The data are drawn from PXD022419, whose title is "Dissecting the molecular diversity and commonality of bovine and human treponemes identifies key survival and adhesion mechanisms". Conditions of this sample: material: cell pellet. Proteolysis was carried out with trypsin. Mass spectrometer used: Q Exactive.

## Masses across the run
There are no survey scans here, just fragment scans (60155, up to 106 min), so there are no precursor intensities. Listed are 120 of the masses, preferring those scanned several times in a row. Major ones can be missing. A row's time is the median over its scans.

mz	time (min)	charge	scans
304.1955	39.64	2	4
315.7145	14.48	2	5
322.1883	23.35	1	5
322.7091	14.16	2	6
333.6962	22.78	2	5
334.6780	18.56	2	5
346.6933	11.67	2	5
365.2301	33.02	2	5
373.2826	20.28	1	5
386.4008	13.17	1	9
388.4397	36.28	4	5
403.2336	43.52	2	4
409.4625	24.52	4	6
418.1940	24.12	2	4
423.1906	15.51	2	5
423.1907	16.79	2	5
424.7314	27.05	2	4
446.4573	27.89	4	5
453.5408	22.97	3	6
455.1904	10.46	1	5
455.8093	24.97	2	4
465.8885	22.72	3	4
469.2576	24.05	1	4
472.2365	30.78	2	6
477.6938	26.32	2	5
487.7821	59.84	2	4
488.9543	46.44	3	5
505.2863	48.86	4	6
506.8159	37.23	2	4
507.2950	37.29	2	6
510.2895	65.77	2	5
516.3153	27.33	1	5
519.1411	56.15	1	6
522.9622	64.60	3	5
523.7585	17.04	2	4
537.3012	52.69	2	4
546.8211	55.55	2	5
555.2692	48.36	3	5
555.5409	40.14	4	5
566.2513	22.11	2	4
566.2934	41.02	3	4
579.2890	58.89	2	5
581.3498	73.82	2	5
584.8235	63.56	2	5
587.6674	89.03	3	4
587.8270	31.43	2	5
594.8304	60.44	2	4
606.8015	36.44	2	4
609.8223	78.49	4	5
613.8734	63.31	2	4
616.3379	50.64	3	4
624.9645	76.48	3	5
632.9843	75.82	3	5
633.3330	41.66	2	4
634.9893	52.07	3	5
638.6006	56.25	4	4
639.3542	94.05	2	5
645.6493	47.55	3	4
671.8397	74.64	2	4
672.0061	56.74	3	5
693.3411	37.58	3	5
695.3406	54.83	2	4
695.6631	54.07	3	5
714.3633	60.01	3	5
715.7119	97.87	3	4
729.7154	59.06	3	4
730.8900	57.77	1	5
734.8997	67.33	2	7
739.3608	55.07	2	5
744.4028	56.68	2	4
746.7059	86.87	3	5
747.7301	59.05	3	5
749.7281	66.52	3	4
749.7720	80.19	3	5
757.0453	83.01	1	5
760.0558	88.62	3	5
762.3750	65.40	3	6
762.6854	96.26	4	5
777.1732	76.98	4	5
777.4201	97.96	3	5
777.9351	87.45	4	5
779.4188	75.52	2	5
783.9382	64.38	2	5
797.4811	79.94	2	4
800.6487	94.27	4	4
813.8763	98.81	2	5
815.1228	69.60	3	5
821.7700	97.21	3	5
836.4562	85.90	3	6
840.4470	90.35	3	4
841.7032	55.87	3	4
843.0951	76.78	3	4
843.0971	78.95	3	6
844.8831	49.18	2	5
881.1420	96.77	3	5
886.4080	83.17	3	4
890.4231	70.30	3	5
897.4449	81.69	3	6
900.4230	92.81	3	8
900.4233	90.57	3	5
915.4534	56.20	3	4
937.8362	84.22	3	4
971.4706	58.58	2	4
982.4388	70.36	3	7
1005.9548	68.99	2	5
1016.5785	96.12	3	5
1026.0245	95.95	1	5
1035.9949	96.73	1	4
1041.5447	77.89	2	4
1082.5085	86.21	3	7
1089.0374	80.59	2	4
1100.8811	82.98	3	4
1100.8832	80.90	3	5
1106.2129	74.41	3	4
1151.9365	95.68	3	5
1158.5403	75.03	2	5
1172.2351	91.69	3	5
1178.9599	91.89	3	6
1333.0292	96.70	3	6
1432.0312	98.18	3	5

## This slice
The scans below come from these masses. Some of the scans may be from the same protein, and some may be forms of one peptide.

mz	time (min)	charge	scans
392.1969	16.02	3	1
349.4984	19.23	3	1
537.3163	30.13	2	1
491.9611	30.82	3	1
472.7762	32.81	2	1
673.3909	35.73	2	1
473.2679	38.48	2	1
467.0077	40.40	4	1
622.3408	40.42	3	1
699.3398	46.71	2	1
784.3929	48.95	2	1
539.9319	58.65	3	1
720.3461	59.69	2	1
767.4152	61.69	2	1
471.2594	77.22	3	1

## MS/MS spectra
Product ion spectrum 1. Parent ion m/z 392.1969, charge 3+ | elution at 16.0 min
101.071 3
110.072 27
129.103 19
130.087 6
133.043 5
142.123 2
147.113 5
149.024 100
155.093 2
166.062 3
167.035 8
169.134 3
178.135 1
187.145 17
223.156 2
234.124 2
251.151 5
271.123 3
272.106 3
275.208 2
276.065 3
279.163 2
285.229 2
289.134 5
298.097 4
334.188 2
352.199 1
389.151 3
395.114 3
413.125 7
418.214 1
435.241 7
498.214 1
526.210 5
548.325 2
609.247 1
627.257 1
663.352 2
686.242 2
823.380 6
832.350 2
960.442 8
Peptide: TLHC[Carbamidomethyl]DIC[Carbamidomethyl]KK 99%
Protein: Uncharacterized protein (FUT82_16430, A0A0B7GTY8, Treponema phagedenis)
Fragment matches: 110.072 H immonium, 129.103 y1-H2O, 130.087 y1-NH3, 133.043 C(cam) immonium, 147.113 y1, 187.145 a2, 275.208 y2, 334.188 b3-H2O, 352.199 b3, 389.151 int C[Carbamidomethyl]DI, 413.125 int HC[Carbamidomethyl]D, 418.214 y3-NH3, 435.241 y3, 526.210 int LHC[Carbamidomethyl]D, 548.325 y4, 609.247 b5-H2O, 627.257 b5, 663.352 y5, 823.380 y6, 960.442 y7

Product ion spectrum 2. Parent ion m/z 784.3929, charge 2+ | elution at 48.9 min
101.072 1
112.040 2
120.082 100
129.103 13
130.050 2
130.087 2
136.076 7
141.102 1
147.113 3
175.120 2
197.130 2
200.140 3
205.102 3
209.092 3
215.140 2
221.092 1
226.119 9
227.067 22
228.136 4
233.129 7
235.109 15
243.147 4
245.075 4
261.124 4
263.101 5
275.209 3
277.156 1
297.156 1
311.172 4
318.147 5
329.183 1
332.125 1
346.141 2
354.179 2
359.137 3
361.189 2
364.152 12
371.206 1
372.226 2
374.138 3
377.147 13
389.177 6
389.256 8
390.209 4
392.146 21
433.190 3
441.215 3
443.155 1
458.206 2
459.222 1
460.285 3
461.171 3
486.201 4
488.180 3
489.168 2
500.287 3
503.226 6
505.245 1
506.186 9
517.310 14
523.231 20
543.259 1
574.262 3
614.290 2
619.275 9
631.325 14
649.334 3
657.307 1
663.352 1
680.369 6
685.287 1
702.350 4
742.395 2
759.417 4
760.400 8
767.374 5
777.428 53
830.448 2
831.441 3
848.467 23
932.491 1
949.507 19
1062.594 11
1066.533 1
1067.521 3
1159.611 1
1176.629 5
Peptide: [Acetyl]-SDFNLTAPYGANKK 99%
Protein: Large ribosomal subunit protein uL15 (rplO, A0A0B7GXM8, Treponema phagedenis)
Fragment matches: 120.082 F immonium, 129.103 y1-H2O, 130.050 b1, 130.087 y1-NH3, 136.076 Y immonium, 147.113 y1, 197.130 int LT-H2O, 200.140 int NL-CO, 215.140 int LT, 221.092 int YG, 227.067 b2-H2O, 228.136 int NL, 233.129 int PY-CO, 235.109 int DF-CO, 243.147 int NK, 245.075 b2, 261.124 int PY, 263.101 int DF, 275.209 y2, 311.172 int NLT-H2O, 318.147 int PYG, 329.183 int NLT, 364.152 a3, 371.206 int GANK, 372.226 y3-NH3, 374.138 b3-H2O, 377.147 int DFN, 389.256 y3, 392.146 b3, 460.285 y4, 488.180 b4-H2O, 489.168 b4-NH3, 500.287 y5-NH3, 503.226 int PYGAN, 506.186 b4, 517.310 y5, 619.275 b5, 631.325 int PYGANK, 663.352 y6-NH3, 680.369 y6, 760.400 y7-NH3, 777.428 y7, 831.441 y8-NH3, 848.467 y8, 932.491 y9-NH3, 949.507 y9, 1062.594 y10, 1159.611 y11-NH3, 1176.629 y11

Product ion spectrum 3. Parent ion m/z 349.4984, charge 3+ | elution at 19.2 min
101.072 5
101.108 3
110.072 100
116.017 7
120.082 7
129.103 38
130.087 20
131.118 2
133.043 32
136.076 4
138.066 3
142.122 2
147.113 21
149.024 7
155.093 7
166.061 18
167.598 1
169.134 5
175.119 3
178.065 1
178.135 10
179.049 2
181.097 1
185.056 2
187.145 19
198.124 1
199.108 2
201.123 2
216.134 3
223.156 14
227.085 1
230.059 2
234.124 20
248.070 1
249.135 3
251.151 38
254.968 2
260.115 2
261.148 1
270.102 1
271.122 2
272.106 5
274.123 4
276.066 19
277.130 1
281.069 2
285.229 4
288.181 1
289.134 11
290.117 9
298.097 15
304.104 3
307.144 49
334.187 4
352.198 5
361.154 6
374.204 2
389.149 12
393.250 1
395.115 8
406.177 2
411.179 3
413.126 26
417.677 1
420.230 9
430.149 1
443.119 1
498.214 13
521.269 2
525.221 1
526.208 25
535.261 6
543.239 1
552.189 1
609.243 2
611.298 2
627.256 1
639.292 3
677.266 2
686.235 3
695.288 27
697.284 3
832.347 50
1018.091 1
Compared with scan 1, the neutral mass is about 128.10 Da lighter. Shared peaks include scan 1's b3, b5 and y1. Shifted by that mass: scan 1's y3 to 307.144 (y2 here), y4 to 420.230 (y3 here), y5 to 535.261 (y4 here), y6 to 695.288 (y5 here), y7 to 832.347 (y6 here).
Peptide: TLHC[Carbamidomethyl]DIC[Carbamidomethyl]K 99%
Protein: Uncharacterized protein (FUT82_16430, A0A0B7GTY8, Treponema phagedenis)
Fragment matches: 101.108 K immonium, 110.072 H immonium, 129.103 y1-H2O, 130.087 y1-NH3, 133.043 C(cam) immonium, 147.113 y1, 167.598 b3-H2O++, 187.145 a2, 223.156 int LH-CO, 248.070 int C[Carbamidomethyl]D-CO, 251.151 int LH, 270.102 int HC[Carbamidomethyl]-CO, 274.123 int IC[Carbamidomethyl], 276.066 int C[Carbamidomethyl]D, 289.134 y2-H2O, 290.117 y2-NH3, 298.097 int HC[Carbamidomethyl], 307.144 y2, 334.187 b3-H2O, 352.198 b3, 389.149 int C[Carbamidomethyl]DI, 411.179 int LHC[Carbamidomethyl], 413.126 int HC[Carbamidomethyl]D, 420.230 y3, 526.208 int LHC[Carbamidomethyl]D, 535.261 y4, 609.243 b5-H2O, 627.256 b5, 695.288 y5, 832.347 y6

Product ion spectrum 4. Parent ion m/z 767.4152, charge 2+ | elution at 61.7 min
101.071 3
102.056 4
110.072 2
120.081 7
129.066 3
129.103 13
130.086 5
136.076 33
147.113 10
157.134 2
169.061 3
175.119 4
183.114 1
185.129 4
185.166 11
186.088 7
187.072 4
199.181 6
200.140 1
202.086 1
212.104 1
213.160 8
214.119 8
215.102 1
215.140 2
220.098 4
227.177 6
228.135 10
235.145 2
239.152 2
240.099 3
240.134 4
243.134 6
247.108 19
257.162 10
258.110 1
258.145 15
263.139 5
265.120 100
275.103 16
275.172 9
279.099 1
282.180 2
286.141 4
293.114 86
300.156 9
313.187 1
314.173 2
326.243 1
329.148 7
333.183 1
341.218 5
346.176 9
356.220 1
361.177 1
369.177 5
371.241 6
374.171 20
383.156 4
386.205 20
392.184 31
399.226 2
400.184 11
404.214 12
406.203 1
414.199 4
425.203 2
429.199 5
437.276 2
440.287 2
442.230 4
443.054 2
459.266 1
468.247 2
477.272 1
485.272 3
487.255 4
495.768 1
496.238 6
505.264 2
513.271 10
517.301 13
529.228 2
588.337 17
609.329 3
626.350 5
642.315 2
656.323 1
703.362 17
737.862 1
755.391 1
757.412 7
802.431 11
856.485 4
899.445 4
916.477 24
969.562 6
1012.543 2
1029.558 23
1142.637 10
Peptide: EYVILNVDALEQK 99%
Protein: Large ribosomal subunit protein uL15 (rplO, A0A0B7GXM8, Treponema phagedenis)
Fragment matches: 101.071 Q immonium, 102.056 a1, 129.103 y1-H2O, 130.086 y1-NH3, 136.076 Y immonium, 147.113 y1, 157.134 int AL-CO, 185.129 int AL, 185.166 int VI-CO, 187.072 int DA, 199.181 int IL-CO, 200.140 int LN-CO, 213.160 int VI, 214.119 int NV, 215.102 int VD, 215.140 int LE-CO, 227.177 int IL, 228.135 int LN, 235.145 int YV-CO, 240.099 int EQ-H2O, 243.134 int LE, 257.162 y2-H2O, 258.110 int EQ, 258.145 y2-NH3, 263.139 int YV, 265.120 a2, 275.103 b2-H2O, 275.172 y2, 286.141 int VDA, 293.114 b2, 300.156 int DAL, 314.173 int ALE, 326.243 int VIL, 329.148 int NVD, 341.218 int ILN, 374.171 b3-H2O, 386.205 y3-H2O, 392.184 b3, 399.226 int VDAL, 400.184 int NVDA, 404.214 y3, 429.199 int DALE, 440.287 int VILN, 442.230 int LNVD, 477.272 a4, 487.255 b4-H2O, 505.264 b4, 517.301 y4, 588.337 y5, 703.362 y6, 802.431 y7, 899.445 y8-NH3, 916.477 y8, 1012.543 y9-NH3, 1029.558 y9, 1142.637 y10

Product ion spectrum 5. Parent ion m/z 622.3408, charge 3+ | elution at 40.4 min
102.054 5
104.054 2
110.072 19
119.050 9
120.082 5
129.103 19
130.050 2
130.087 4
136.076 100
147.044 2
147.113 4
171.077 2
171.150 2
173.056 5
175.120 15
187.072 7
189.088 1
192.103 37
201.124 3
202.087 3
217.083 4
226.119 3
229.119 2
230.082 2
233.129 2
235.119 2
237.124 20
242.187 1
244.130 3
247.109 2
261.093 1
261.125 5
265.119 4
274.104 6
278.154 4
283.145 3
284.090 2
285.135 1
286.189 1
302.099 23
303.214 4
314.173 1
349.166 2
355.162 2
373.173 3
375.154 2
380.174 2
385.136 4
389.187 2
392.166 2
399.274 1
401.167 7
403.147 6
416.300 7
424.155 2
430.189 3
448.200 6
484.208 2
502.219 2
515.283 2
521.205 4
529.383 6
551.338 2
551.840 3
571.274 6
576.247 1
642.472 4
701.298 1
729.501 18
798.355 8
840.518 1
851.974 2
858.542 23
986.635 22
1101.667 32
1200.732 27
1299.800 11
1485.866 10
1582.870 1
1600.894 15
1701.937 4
Peptide: YTDGEVVDKESLILKR 99%
Protein: Large ribosomal subunit protein uL15 (rplO, A0A0B7GXM8, Treponema phagedenis)
Fragment matches: 102.054 E immonium, 136.076 Y immonium, 173.056 int DG, 175.120 y1, 187.072 int GE, 189.088 int TD-CO, 201.124 int SL, 217.083 int TD, 229.119 int EV, 237.124 a2, 242.187 int LK, 244.130 int DK, 247.109 b2-H2O, 265.119 b2, 274.104 int TDG, 284.090 int DGE-H2O, 286.189 y2-NH3, 302.099 int DGE, 303.214 y2, 314.173 int VVD, 355.162 int DKE-H2O, 373.173 int DKE, 399.274 y3-NH3, 401.167 int DGEV, 403.147 int TDGE, 416.300 y3, 529.383 y4, 551.338 y9++, 642.472 y5, 729.501 y6, 858.542 y7, 986.635 y8, 1101.667 y9, 1200.732 y10, 1299.800 y11, 1485.866 y13, 1582.870 y14-H2O, 1600.894 y14, 1701.937 y15

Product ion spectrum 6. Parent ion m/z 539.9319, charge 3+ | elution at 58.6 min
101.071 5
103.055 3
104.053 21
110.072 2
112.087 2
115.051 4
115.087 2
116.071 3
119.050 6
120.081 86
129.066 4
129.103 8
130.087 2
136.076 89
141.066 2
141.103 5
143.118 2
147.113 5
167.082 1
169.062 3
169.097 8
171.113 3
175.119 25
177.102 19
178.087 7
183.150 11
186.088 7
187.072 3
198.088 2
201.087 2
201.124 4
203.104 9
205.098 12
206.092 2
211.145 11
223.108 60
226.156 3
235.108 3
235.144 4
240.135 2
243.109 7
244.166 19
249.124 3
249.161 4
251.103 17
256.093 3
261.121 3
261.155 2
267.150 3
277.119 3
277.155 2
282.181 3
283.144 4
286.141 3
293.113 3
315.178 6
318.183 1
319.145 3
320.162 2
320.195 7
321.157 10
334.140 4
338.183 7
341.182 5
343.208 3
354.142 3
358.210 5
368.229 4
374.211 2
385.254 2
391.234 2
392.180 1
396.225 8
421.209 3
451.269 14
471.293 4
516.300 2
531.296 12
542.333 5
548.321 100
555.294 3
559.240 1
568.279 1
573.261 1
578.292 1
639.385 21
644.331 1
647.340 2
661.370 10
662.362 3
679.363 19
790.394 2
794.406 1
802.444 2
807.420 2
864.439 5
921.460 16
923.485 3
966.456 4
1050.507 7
Peptide: SYIGFEGGQMPLYR 99%
Protein: Large ribosomal subunit protein uL15 (rplO, A0A0B7GXM8, Treponema phagedenis)
Fragment matches: 101.071 Q immonium, 104.053 M immonium, 112.087 R-NH3 immonium, 115.051 int GG, 120.081 F immonium, 136.076 Y immonium, 169.062 int EG-H2O, 175.119 y1, 177.102 int GF-CO, 183.150 int PL-CO, 186.088 int GQ, 187.072 int EG, 205.098 int GF, 211.145 int PL, 223.108 a2, 243.109 int GGQ, 249.124 int FE-CO, 249.161 int YI-CO, 251.103 b2, 277.119 int FE, 277.155 int YI, 318.183 int IGF, 321.157 y2-NH3, 334.140 int GFE, 338.183 y2, 374.211 int PLY, 421.209 b4, 451.269 y3, 531.296 y4-NH3, 548.321 y4, 568.279 b5, 679.363 y5, 790.394 y6-NH3, 807.420 y6, 864.439 y7, 921.460 y8, 1050.507 y9
Another precursor seems to contribute: LGDFMMPIR [z=2] - 171.113 b2, 286.141 b3, 385.254 y3, 516.300 y4, 647.340 y5, 794.406 y6, 966.456 y8

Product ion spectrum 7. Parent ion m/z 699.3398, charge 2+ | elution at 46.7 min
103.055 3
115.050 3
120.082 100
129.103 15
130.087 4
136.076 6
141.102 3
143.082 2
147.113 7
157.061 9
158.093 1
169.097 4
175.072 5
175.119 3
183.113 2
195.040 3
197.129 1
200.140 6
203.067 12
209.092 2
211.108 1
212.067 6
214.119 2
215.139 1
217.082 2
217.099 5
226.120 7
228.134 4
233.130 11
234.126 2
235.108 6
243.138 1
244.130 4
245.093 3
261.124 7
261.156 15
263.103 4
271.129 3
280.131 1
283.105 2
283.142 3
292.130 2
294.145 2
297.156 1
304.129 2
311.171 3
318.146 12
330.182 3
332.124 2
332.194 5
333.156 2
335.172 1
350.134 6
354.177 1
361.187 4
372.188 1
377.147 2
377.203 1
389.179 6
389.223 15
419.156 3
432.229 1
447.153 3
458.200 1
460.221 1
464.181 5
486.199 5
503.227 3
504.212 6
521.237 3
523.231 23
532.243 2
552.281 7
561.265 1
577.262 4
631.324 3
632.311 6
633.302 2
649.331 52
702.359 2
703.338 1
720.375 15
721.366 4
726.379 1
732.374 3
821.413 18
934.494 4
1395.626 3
Peptide: SDFNLTAPYGANK 99%
Protein: Large ribosomal subunit protein uL15 (rplO, A0A0B7GXM8, Treponema phagedenis)
Fragment matches: 120.082 F immonium, 129.103 y1-H2O, 130.087 y1-NH3, 136.076 Y immonium, 141.102 int AP-CO, 147.113 y1, 169.097 int AP, 175.072 a2, 197.129 int LT-H2O, 200.140 int NL-CO, 203.067 b2, 215.139 int LT, 228.134 int NL, 233.130 int PY-CO, 235.108 int DF-CO, 244.130 y2-NH3, 261.124 int PY, 261.156 y2, 263.103 int DF, 292.130 int YGA, 318.146 int PYG, 332.124 b3-H2O, 332.194 y3, 350.134 b3, 372.188 y4-NH3, 377.147 int DFN, 389.179 int APYG, 447.153 b4-NH3, 464.181 b4, 503.227 int PYGAN, 552.281 y5, 577.262 b5, 632.311 y6-NH3, 649.331 y6, 703.338 y7-NH3, 720.375 y7, 821.413 y8, 934.494 y9

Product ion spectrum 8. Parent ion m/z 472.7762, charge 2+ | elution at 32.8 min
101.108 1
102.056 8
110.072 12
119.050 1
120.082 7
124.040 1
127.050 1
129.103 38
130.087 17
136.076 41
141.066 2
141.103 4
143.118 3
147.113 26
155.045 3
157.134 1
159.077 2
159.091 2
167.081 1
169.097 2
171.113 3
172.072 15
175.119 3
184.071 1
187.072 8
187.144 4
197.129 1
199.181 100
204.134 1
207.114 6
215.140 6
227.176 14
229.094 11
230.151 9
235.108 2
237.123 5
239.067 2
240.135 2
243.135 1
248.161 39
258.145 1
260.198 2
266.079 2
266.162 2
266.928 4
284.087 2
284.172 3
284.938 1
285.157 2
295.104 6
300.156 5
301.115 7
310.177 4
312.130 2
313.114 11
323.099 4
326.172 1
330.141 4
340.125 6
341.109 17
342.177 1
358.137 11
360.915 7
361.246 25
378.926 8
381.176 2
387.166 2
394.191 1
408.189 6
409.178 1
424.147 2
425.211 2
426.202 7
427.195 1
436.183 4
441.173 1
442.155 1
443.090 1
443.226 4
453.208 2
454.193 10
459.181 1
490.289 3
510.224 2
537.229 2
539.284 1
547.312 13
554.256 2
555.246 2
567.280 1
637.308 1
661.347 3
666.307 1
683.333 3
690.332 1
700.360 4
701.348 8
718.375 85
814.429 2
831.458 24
Peptide: LLGNGELTK 99%
Protein: Large ribosomal subunit protein uL15 (rplO, A0A0B7GXM8, Treponema phagedenis)
Fragment matches: 101.108 K immonium, 102.056 E immonium, 129.103 y1-H2O, 130.087 y1-NH3, 143.118 int LG-CO, 147.113 y1, 159.077 int GE-CO, 171.113 int LG, 172.072 int GN, 187.072 int GE, 187.144 int LT-CO, 197.129 int LT-H2O, 199.181 a2, 215.140 int LT, 227.176 b2, 229.094 int GNG, 230.151 y2-H2O, 243.135 int EL, 248.161 y2, 285.157 int LGN, 300.156 int GEL, 301.115 int NGE, 342.177 int LGNG, 358.137 int GNGE, 361.246 y3, 490.289 y4, 547.312 y5, 567.280 b6-NH3, 700.360 y7-H2O, 701.348 y7-NH3, 718.375 y7, 814.429 y8-NH3, 831.458 y8

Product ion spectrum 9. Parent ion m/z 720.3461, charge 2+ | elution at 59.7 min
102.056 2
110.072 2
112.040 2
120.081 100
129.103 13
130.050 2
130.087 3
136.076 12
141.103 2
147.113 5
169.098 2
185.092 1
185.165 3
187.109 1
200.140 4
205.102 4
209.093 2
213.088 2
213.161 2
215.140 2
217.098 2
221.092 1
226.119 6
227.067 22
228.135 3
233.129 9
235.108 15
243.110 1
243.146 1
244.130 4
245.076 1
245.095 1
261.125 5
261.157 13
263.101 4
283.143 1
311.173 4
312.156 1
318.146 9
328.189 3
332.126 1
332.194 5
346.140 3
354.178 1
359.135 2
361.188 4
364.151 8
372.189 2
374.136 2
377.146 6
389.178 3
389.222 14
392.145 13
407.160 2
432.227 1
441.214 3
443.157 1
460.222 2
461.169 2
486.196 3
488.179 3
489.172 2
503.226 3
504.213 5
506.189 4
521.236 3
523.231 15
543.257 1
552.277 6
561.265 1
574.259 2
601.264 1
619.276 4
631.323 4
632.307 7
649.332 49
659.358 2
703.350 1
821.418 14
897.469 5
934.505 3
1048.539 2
Relative to scan 7, this peptide measures about 42.01 Da heavier. The peaks in common include that scan's y1, y2, y3, y5, y6, y8 and y9. Shifted by that mass: scan 7's b2 to 245.076, b3 to 392.145, b4 to 506.189, b5 to 619.276.
Peptide: [Acetyl]-SDFNLTAPYGANK 99%
Protein: Large ribosomal subunit protein uL15 (rplO, A0A0B7GXM8, Treponema phagedenis)
Fragment matches: 102.056 a1, 120.081 F immonium, 129.103 y1-H2O, 130.050 b1, 130.087 y1-NH3, 136.076 Y immonium, 141.103 int AP-CO, 147.113 y1, 169.098 int AP, 200.140 int NL-CO, 215.140 int LT, 221.092 int YG, 227.067 b2-H2O, 228.135 int NL, 233.129 int PY-CO, 235.108 int DF-CO, 243.110 int GAN, 243.146 y2-H2O, 244.130 y2-NH3, 245.076 b2, 261.125 int PY, 261.157 y2, 263.101 int DF, 318.146 int PYG, 332.194 y3, 364.151 a3, 372.189 y4-NH3, 374.136 b3-H2O, 377.146 int DFN, 392.145 b3, 488.179 b4-H2O, 503.226 int PYGAN, 506.189 b4, 552.277 y5, 601.264 b5-H2O, 619.276 b5, 632.307 y6-NH3, 649.332 y6, 703.350 y7-NH3, 821.418 y8, 934.505 y9, 1048.539 y10

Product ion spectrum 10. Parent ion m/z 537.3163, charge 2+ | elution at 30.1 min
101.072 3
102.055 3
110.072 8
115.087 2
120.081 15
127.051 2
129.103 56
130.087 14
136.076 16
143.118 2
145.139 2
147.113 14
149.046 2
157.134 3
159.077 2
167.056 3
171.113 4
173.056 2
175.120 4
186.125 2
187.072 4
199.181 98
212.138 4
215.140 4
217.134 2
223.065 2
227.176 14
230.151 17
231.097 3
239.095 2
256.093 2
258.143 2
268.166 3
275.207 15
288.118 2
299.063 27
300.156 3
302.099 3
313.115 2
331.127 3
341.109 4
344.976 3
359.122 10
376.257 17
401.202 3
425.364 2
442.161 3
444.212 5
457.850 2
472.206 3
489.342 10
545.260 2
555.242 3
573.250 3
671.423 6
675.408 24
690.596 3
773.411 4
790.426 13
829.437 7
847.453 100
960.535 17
Against scan 8, the neutral mass is about 129.08 Da heavier. Recurring here: that scan's b2 and y1. Moved by the same mass: that scan's y7 to 847.453 (y8 here), y8 to 960.535 (y9 here).
Peptide: LLGN[Deamidated]GELTKK 99%
Protein: Large ribosomal subunit protein uL15 (rplO, A0A0B7GXM8, Treponema phagedenis)
Fragment matches: 102.055 E immonium, 129.103 y1-H2O, 130.087 y1-NH3, 143.118 int LG-CO, 147.113 y1, 159.077 int GE-CO, 171.113 int LG, 173.056 int GN[Deamidated], 187.072 int GE, 199.181 a2, 212.138 int TK-H2O, 215.140 int LT, 227.176 b2, 230.151 int TK, 275.207 y2, 300.156 int GEL, 302.099 int N[Deamidated]GE, 359.122 int GN[Deamidated]GE, 376.257 y3, 401.202 int GELT, 489.342 y4, 675.408 y6, 773.411 y7-NH3, 790.426 y7, 829.437 y8-H2O, 847.453 y8, 960.535 y9

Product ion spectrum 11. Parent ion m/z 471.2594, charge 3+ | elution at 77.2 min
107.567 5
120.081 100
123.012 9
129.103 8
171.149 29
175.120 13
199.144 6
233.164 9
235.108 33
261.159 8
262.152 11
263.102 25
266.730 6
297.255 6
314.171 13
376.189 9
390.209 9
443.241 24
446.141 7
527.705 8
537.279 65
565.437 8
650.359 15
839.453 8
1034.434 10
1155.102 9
Peptide: VVDFLSTLFQSR 99%
Protein: Uncharacterized protein (FUT82_09690, A0A0B7GXD7, Treponema phagedenis)
Fragment matches: 120.081 F immonium, 171.149 a2, 175.120 y1, 199.144 b2, 233.164 int FL-CO, 235.108 int DF-CO, 261.159 int FL, 262.152 y2, 263.102 int DF, 314.171 b3, 376.189 int DFL, 390.209 y3, 537.279 y4, 650.359 y5

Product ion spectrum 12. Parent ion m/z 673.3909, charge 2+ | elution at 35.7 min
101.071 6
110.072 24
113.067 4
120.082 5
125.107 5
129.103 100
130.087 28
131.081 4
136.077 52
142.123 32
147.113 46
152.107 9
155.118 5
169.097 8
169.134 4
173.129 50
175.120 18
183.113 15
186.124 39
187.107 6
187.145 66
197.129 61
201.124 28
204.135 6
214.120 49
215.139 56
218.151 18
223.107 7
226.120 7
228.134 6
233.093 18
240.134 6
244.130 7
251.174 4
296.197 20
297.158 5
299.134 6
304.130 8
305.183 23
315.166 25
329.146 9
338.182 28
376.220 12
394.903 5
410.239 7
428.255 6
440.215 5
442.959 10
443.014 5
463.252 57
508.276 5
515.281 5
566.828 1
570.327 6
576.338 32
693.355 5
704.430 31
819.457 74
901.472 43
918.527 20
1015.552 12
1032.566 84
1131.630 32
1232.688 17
Peptide: LTVNVDKISASAK 99%
Protein: Large ribosomal subunit protein uL15 (rplO, A0A0B7GXM8, Treponema phagedenis)
Fragment matches: 129.103 y1-H2O, 130.087 y1-NH3, 147.113 y1, 186.124 int VN-CO, 187.145 a2, 197.129 b2-H2O, 201.124 y2-NH3, 214.120 int VN, 215.139 b2, 218.151 y2, 244.130 int DK, 296.197 b3-H2O, 297.158 int TVN-H2O, 305.183 y3, 315.166 int TVN, 329.146 int NVD, 376.220 y4, 410.239 y8++, 428.255 b4, 463.252 y5, 508.276 y10-NH3++, 576.338 y6, 704.430 y7, 819.457 y8, 918.527 y9, 1015.552 y10-NH3, 1032.566 y10, 1131.630 y11, 1232.688 y12

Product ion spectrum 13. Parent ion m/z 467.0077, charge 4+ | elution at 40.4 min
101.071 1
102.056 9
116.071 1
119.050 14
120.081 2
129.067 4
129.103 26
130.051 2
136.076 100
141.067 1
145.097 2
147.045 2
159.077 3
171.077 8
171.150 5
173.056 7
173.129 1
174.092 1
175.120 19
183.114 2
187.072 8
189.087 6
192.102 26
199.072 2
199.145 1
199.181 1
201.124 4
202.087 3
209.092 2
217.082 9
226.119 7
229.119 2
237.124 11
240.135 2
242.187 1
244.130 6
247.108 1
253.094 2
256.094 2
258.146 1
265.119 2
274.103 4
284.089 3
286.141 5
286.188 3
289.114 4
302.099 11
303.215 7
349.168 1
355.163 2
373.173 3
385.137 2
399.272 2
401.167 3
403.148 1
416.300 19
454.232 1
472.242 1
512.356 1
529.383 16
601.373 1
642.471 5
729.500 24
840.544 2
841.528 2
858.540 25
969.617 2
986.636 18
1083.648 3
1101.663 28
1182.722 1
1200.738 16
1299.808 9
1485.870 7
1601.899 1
The same neutral mass as scan 5, at another charge and at about the same time. Shared peaks include that scan's y5, y6, y7, y8, y9, y10, y11 and y13.
Peptide: YTDGEVVDKESLILKR 99%
Protein: Large ribosomal subunit protein uL15 (rplO, A0A0B7GXM8, Treponema phagedenis)
Fragment matches: 102.056 E immonium, 136.076 Y immonium, 159.077 int GE-CO, 171.150 int VV-CO, 173.056 int DG, 173.129 int SL-CO, 175.120 y1, 183.114 int SL-H2O, 187.072 int GE, 189.087 int TD-CO, 199.072 int TD-H2O, 199.145 int VV, 201.124 int SL, 217.082 int TD, 229.119 int EV, 237.124 a2, 240.135 int KE-H2O, 242.187 int LK, 244.130 int DK, 247.108 b2-H2O, 256.094 int TDG-H2O, 258.146 int KE, 265.119 b2, 274.103 int TDG, 284.089 int DGE-H2O, 286.141 int GEV, 286.188 y2-NH3, 302.099 int DGE, 303.215 y2, 355.163 int DKE-H2O, 373.173 int DKE, 399.272 y3-NH3, 401.167 int DGEV, 403.148 int TDGE, 416.300 y3, 472.242 int VDKE, 512.356 y4-NH3, 529.383 y4, 642.471 y5, 729.500 y6, 858.540 y7, 969.617 y8-NH3, 986.636 y8, 1083.648 y9-H2O, 1101.663 y9, 1182.722 y10-H2O, 1200.738 y10, 1299.808 y11, 1485.870 y13

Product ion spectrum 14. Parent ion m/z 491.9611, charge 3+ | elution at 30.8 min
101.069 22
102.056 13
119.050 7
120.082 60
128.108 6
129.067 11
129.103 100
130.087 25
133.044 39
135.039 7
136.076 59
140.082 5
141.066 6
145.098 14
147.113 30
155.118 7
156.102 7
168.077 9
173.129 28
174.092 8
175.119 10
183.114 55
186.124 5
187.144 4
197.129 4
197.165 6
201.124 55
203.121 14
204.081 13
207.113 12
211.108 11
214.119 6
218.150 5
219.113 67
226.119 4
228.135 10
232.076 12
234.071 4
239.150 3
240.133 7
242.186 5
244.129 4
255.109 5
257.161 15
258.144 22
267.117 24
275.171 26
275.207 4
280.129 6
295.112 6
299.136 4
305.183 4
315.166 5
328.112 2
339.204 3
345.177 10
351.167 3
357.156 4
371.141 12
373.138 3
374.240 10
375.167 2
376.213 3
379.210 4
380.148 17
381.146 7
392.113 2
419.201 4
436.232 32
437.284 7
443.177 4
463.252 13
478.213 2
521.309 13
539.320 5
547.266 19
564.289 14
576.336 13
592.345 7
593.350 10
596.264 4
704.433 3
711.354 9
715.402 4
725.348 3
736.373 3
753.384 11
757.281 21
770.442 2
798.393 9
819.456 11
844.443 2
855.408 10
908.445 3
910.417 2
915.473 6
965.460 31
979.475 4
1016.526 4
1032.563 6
Against scan 12, the neutral mass is about 128.09 Da heavier. The peaks in common include that scan's y1, y2, y3, y5, y6, y7, y8 and y10.
Peptide: KLTVNVDKISASAK 90%
Protein: Large ribosomal subunit protein uL15 (rplO, A0A0B7GXM8, Treponema phagedenis)
Fragment matches: 129.103 y1-H2O, 130.087 y1-NH3, 147.113 y1, 201.124 y2-NH3, 218.150 y2, 242.186 b2, 305.183 y3, 463.252 y5, 539.320 b5-NH3, 576.336 y6, 704.433 y7, 770.442 b7, 819.456 y8, 1032.563 y10

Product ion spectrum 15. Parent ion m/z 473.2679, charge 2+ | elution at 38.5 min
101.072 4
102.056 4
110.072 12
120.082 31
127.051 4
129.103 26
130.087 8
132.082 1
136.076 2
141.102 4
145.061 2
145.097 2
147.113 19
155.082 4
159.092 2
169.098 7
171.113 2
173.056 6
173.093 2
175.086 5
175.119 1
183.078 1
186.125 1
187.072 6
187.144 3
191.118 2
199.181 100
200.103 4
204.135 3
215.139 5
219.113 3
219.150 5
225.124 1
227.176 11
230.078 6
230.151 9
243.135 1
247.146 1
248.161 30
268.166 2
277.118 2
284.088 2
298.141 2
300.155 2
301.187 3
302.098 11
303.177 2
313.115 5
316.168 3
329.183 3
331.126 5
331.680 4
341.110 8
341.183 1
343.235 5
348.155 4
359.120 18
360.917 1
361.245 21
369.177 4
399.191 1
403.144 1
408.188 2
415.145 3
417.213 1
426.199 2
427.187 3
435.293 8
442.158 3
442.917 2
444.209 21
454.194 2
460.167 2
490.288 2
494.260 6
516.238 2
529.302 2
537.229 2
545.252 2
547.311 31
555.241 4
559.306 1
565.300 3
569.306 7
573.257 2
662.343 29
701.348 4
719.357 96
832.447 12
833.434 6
Relative to scan 8, the neutral mass is about 0.98 Da heavier. Shared peaks include that scan's b2, y1, y2, y3, y4 and y5. Shifted by that mass: scan 8's y7 to 719.357, y8 to 832.447.
Peptide: LLGN[Deamidated]GELTK 99%
Protein: Large ribosomal subunit protein uL15 (rplO, A0A0B7GXM8, Treponema phagedenis)
Fragment matches: 102.056 E immonium, 129.103 y1-H2O, 130.087 y1-NH3, 145.061 int GN[Deamidated]-CO, 147.113 y1, 171.113 int LG, 173.056 int GN[Deamidated], 187.072 int GE, 187.144 int LT-CO, 199.181 a2, 215.139 int LT, 225.124 int EL-H2O, 227.176 b2, 230.078 int GN[Deamidated]G, 230.151 y2-H2O, 243.135 int EL, 248.161 y2, 284.088 int N[Deamidated]GE-H2O, 300.155 int GEL, 302.098 int N[Deamidated]GE, 343.235 y3-H2O, 359.120 int GN[Deamidated]GE, 361.245 y3, 490.288 y4, 529.302 y5-H2O, 547.311 y5, 662.343 y6, 701.348 y7-H2O, 719.357 y7, 832.447 y8

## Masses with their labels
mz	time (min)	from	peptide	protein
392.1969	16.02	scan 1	TLHC[Carbamidomethyl]DIC[Carbamidomethyl]KK	Uncharacterized protein (A0A0B7GTY8)
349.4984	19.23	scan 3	TLHC[Carbamidomethyl]DIC[Carbamidomethyl]K	Uncharacterized protein (A0A0B7GTY8)
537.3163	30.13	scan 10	LLGN[Deamidated]GELTKK	rplO
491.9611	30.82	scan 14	KLTVNVDKISASAK	rplO
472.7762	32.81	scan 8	LLGNGELTK	rplO
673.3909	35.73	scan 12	LTVNVDKISASAK	rplO
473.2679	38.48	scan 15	LLGN[Deamidated]GELTK	rplO
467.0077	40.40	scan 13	YTDGEVVDKESLILKR	rplO
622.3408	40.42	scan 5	YTDGEVVDKESLILKR	rplO
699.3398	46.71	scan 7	SDFNLTAPYGANK	rplO
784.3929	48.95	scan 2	[Acetyl]-SDFNLTAPYGANKK	rplO
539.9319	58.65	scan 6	SYIGFEGGQMPLYR	rplO
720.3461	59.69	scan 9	[Acetyl]-SDFNLTAPYGANK	rplO
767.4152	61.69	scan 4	EYVILNVDALEQK	rplO
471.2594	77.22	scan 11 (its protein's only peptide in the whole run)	VVDFLSTLFQSR	Uncharacterized protein (A0A0B7GXD7) (rests on one peptide)

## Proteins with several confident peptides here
- Scans 1 and 3: 2 peptides of Uncharacterized protein (FUT82_16430, A0A0B7GTY8, Treponema phagedenis). These scans cover residues 3-11 of its 74 residues.
- Scans 2, 4, 5, 6, 7, 8, 9, 10, 12, 13, 14 and 15: 9 peptides of Large ribosomal subunit protein uL15 (rplO, A0A0B7GXM8, Treponema phagedenis). These scans cover residues 2-15, 46-59, 74-102 and 113-135 of its 150 residues.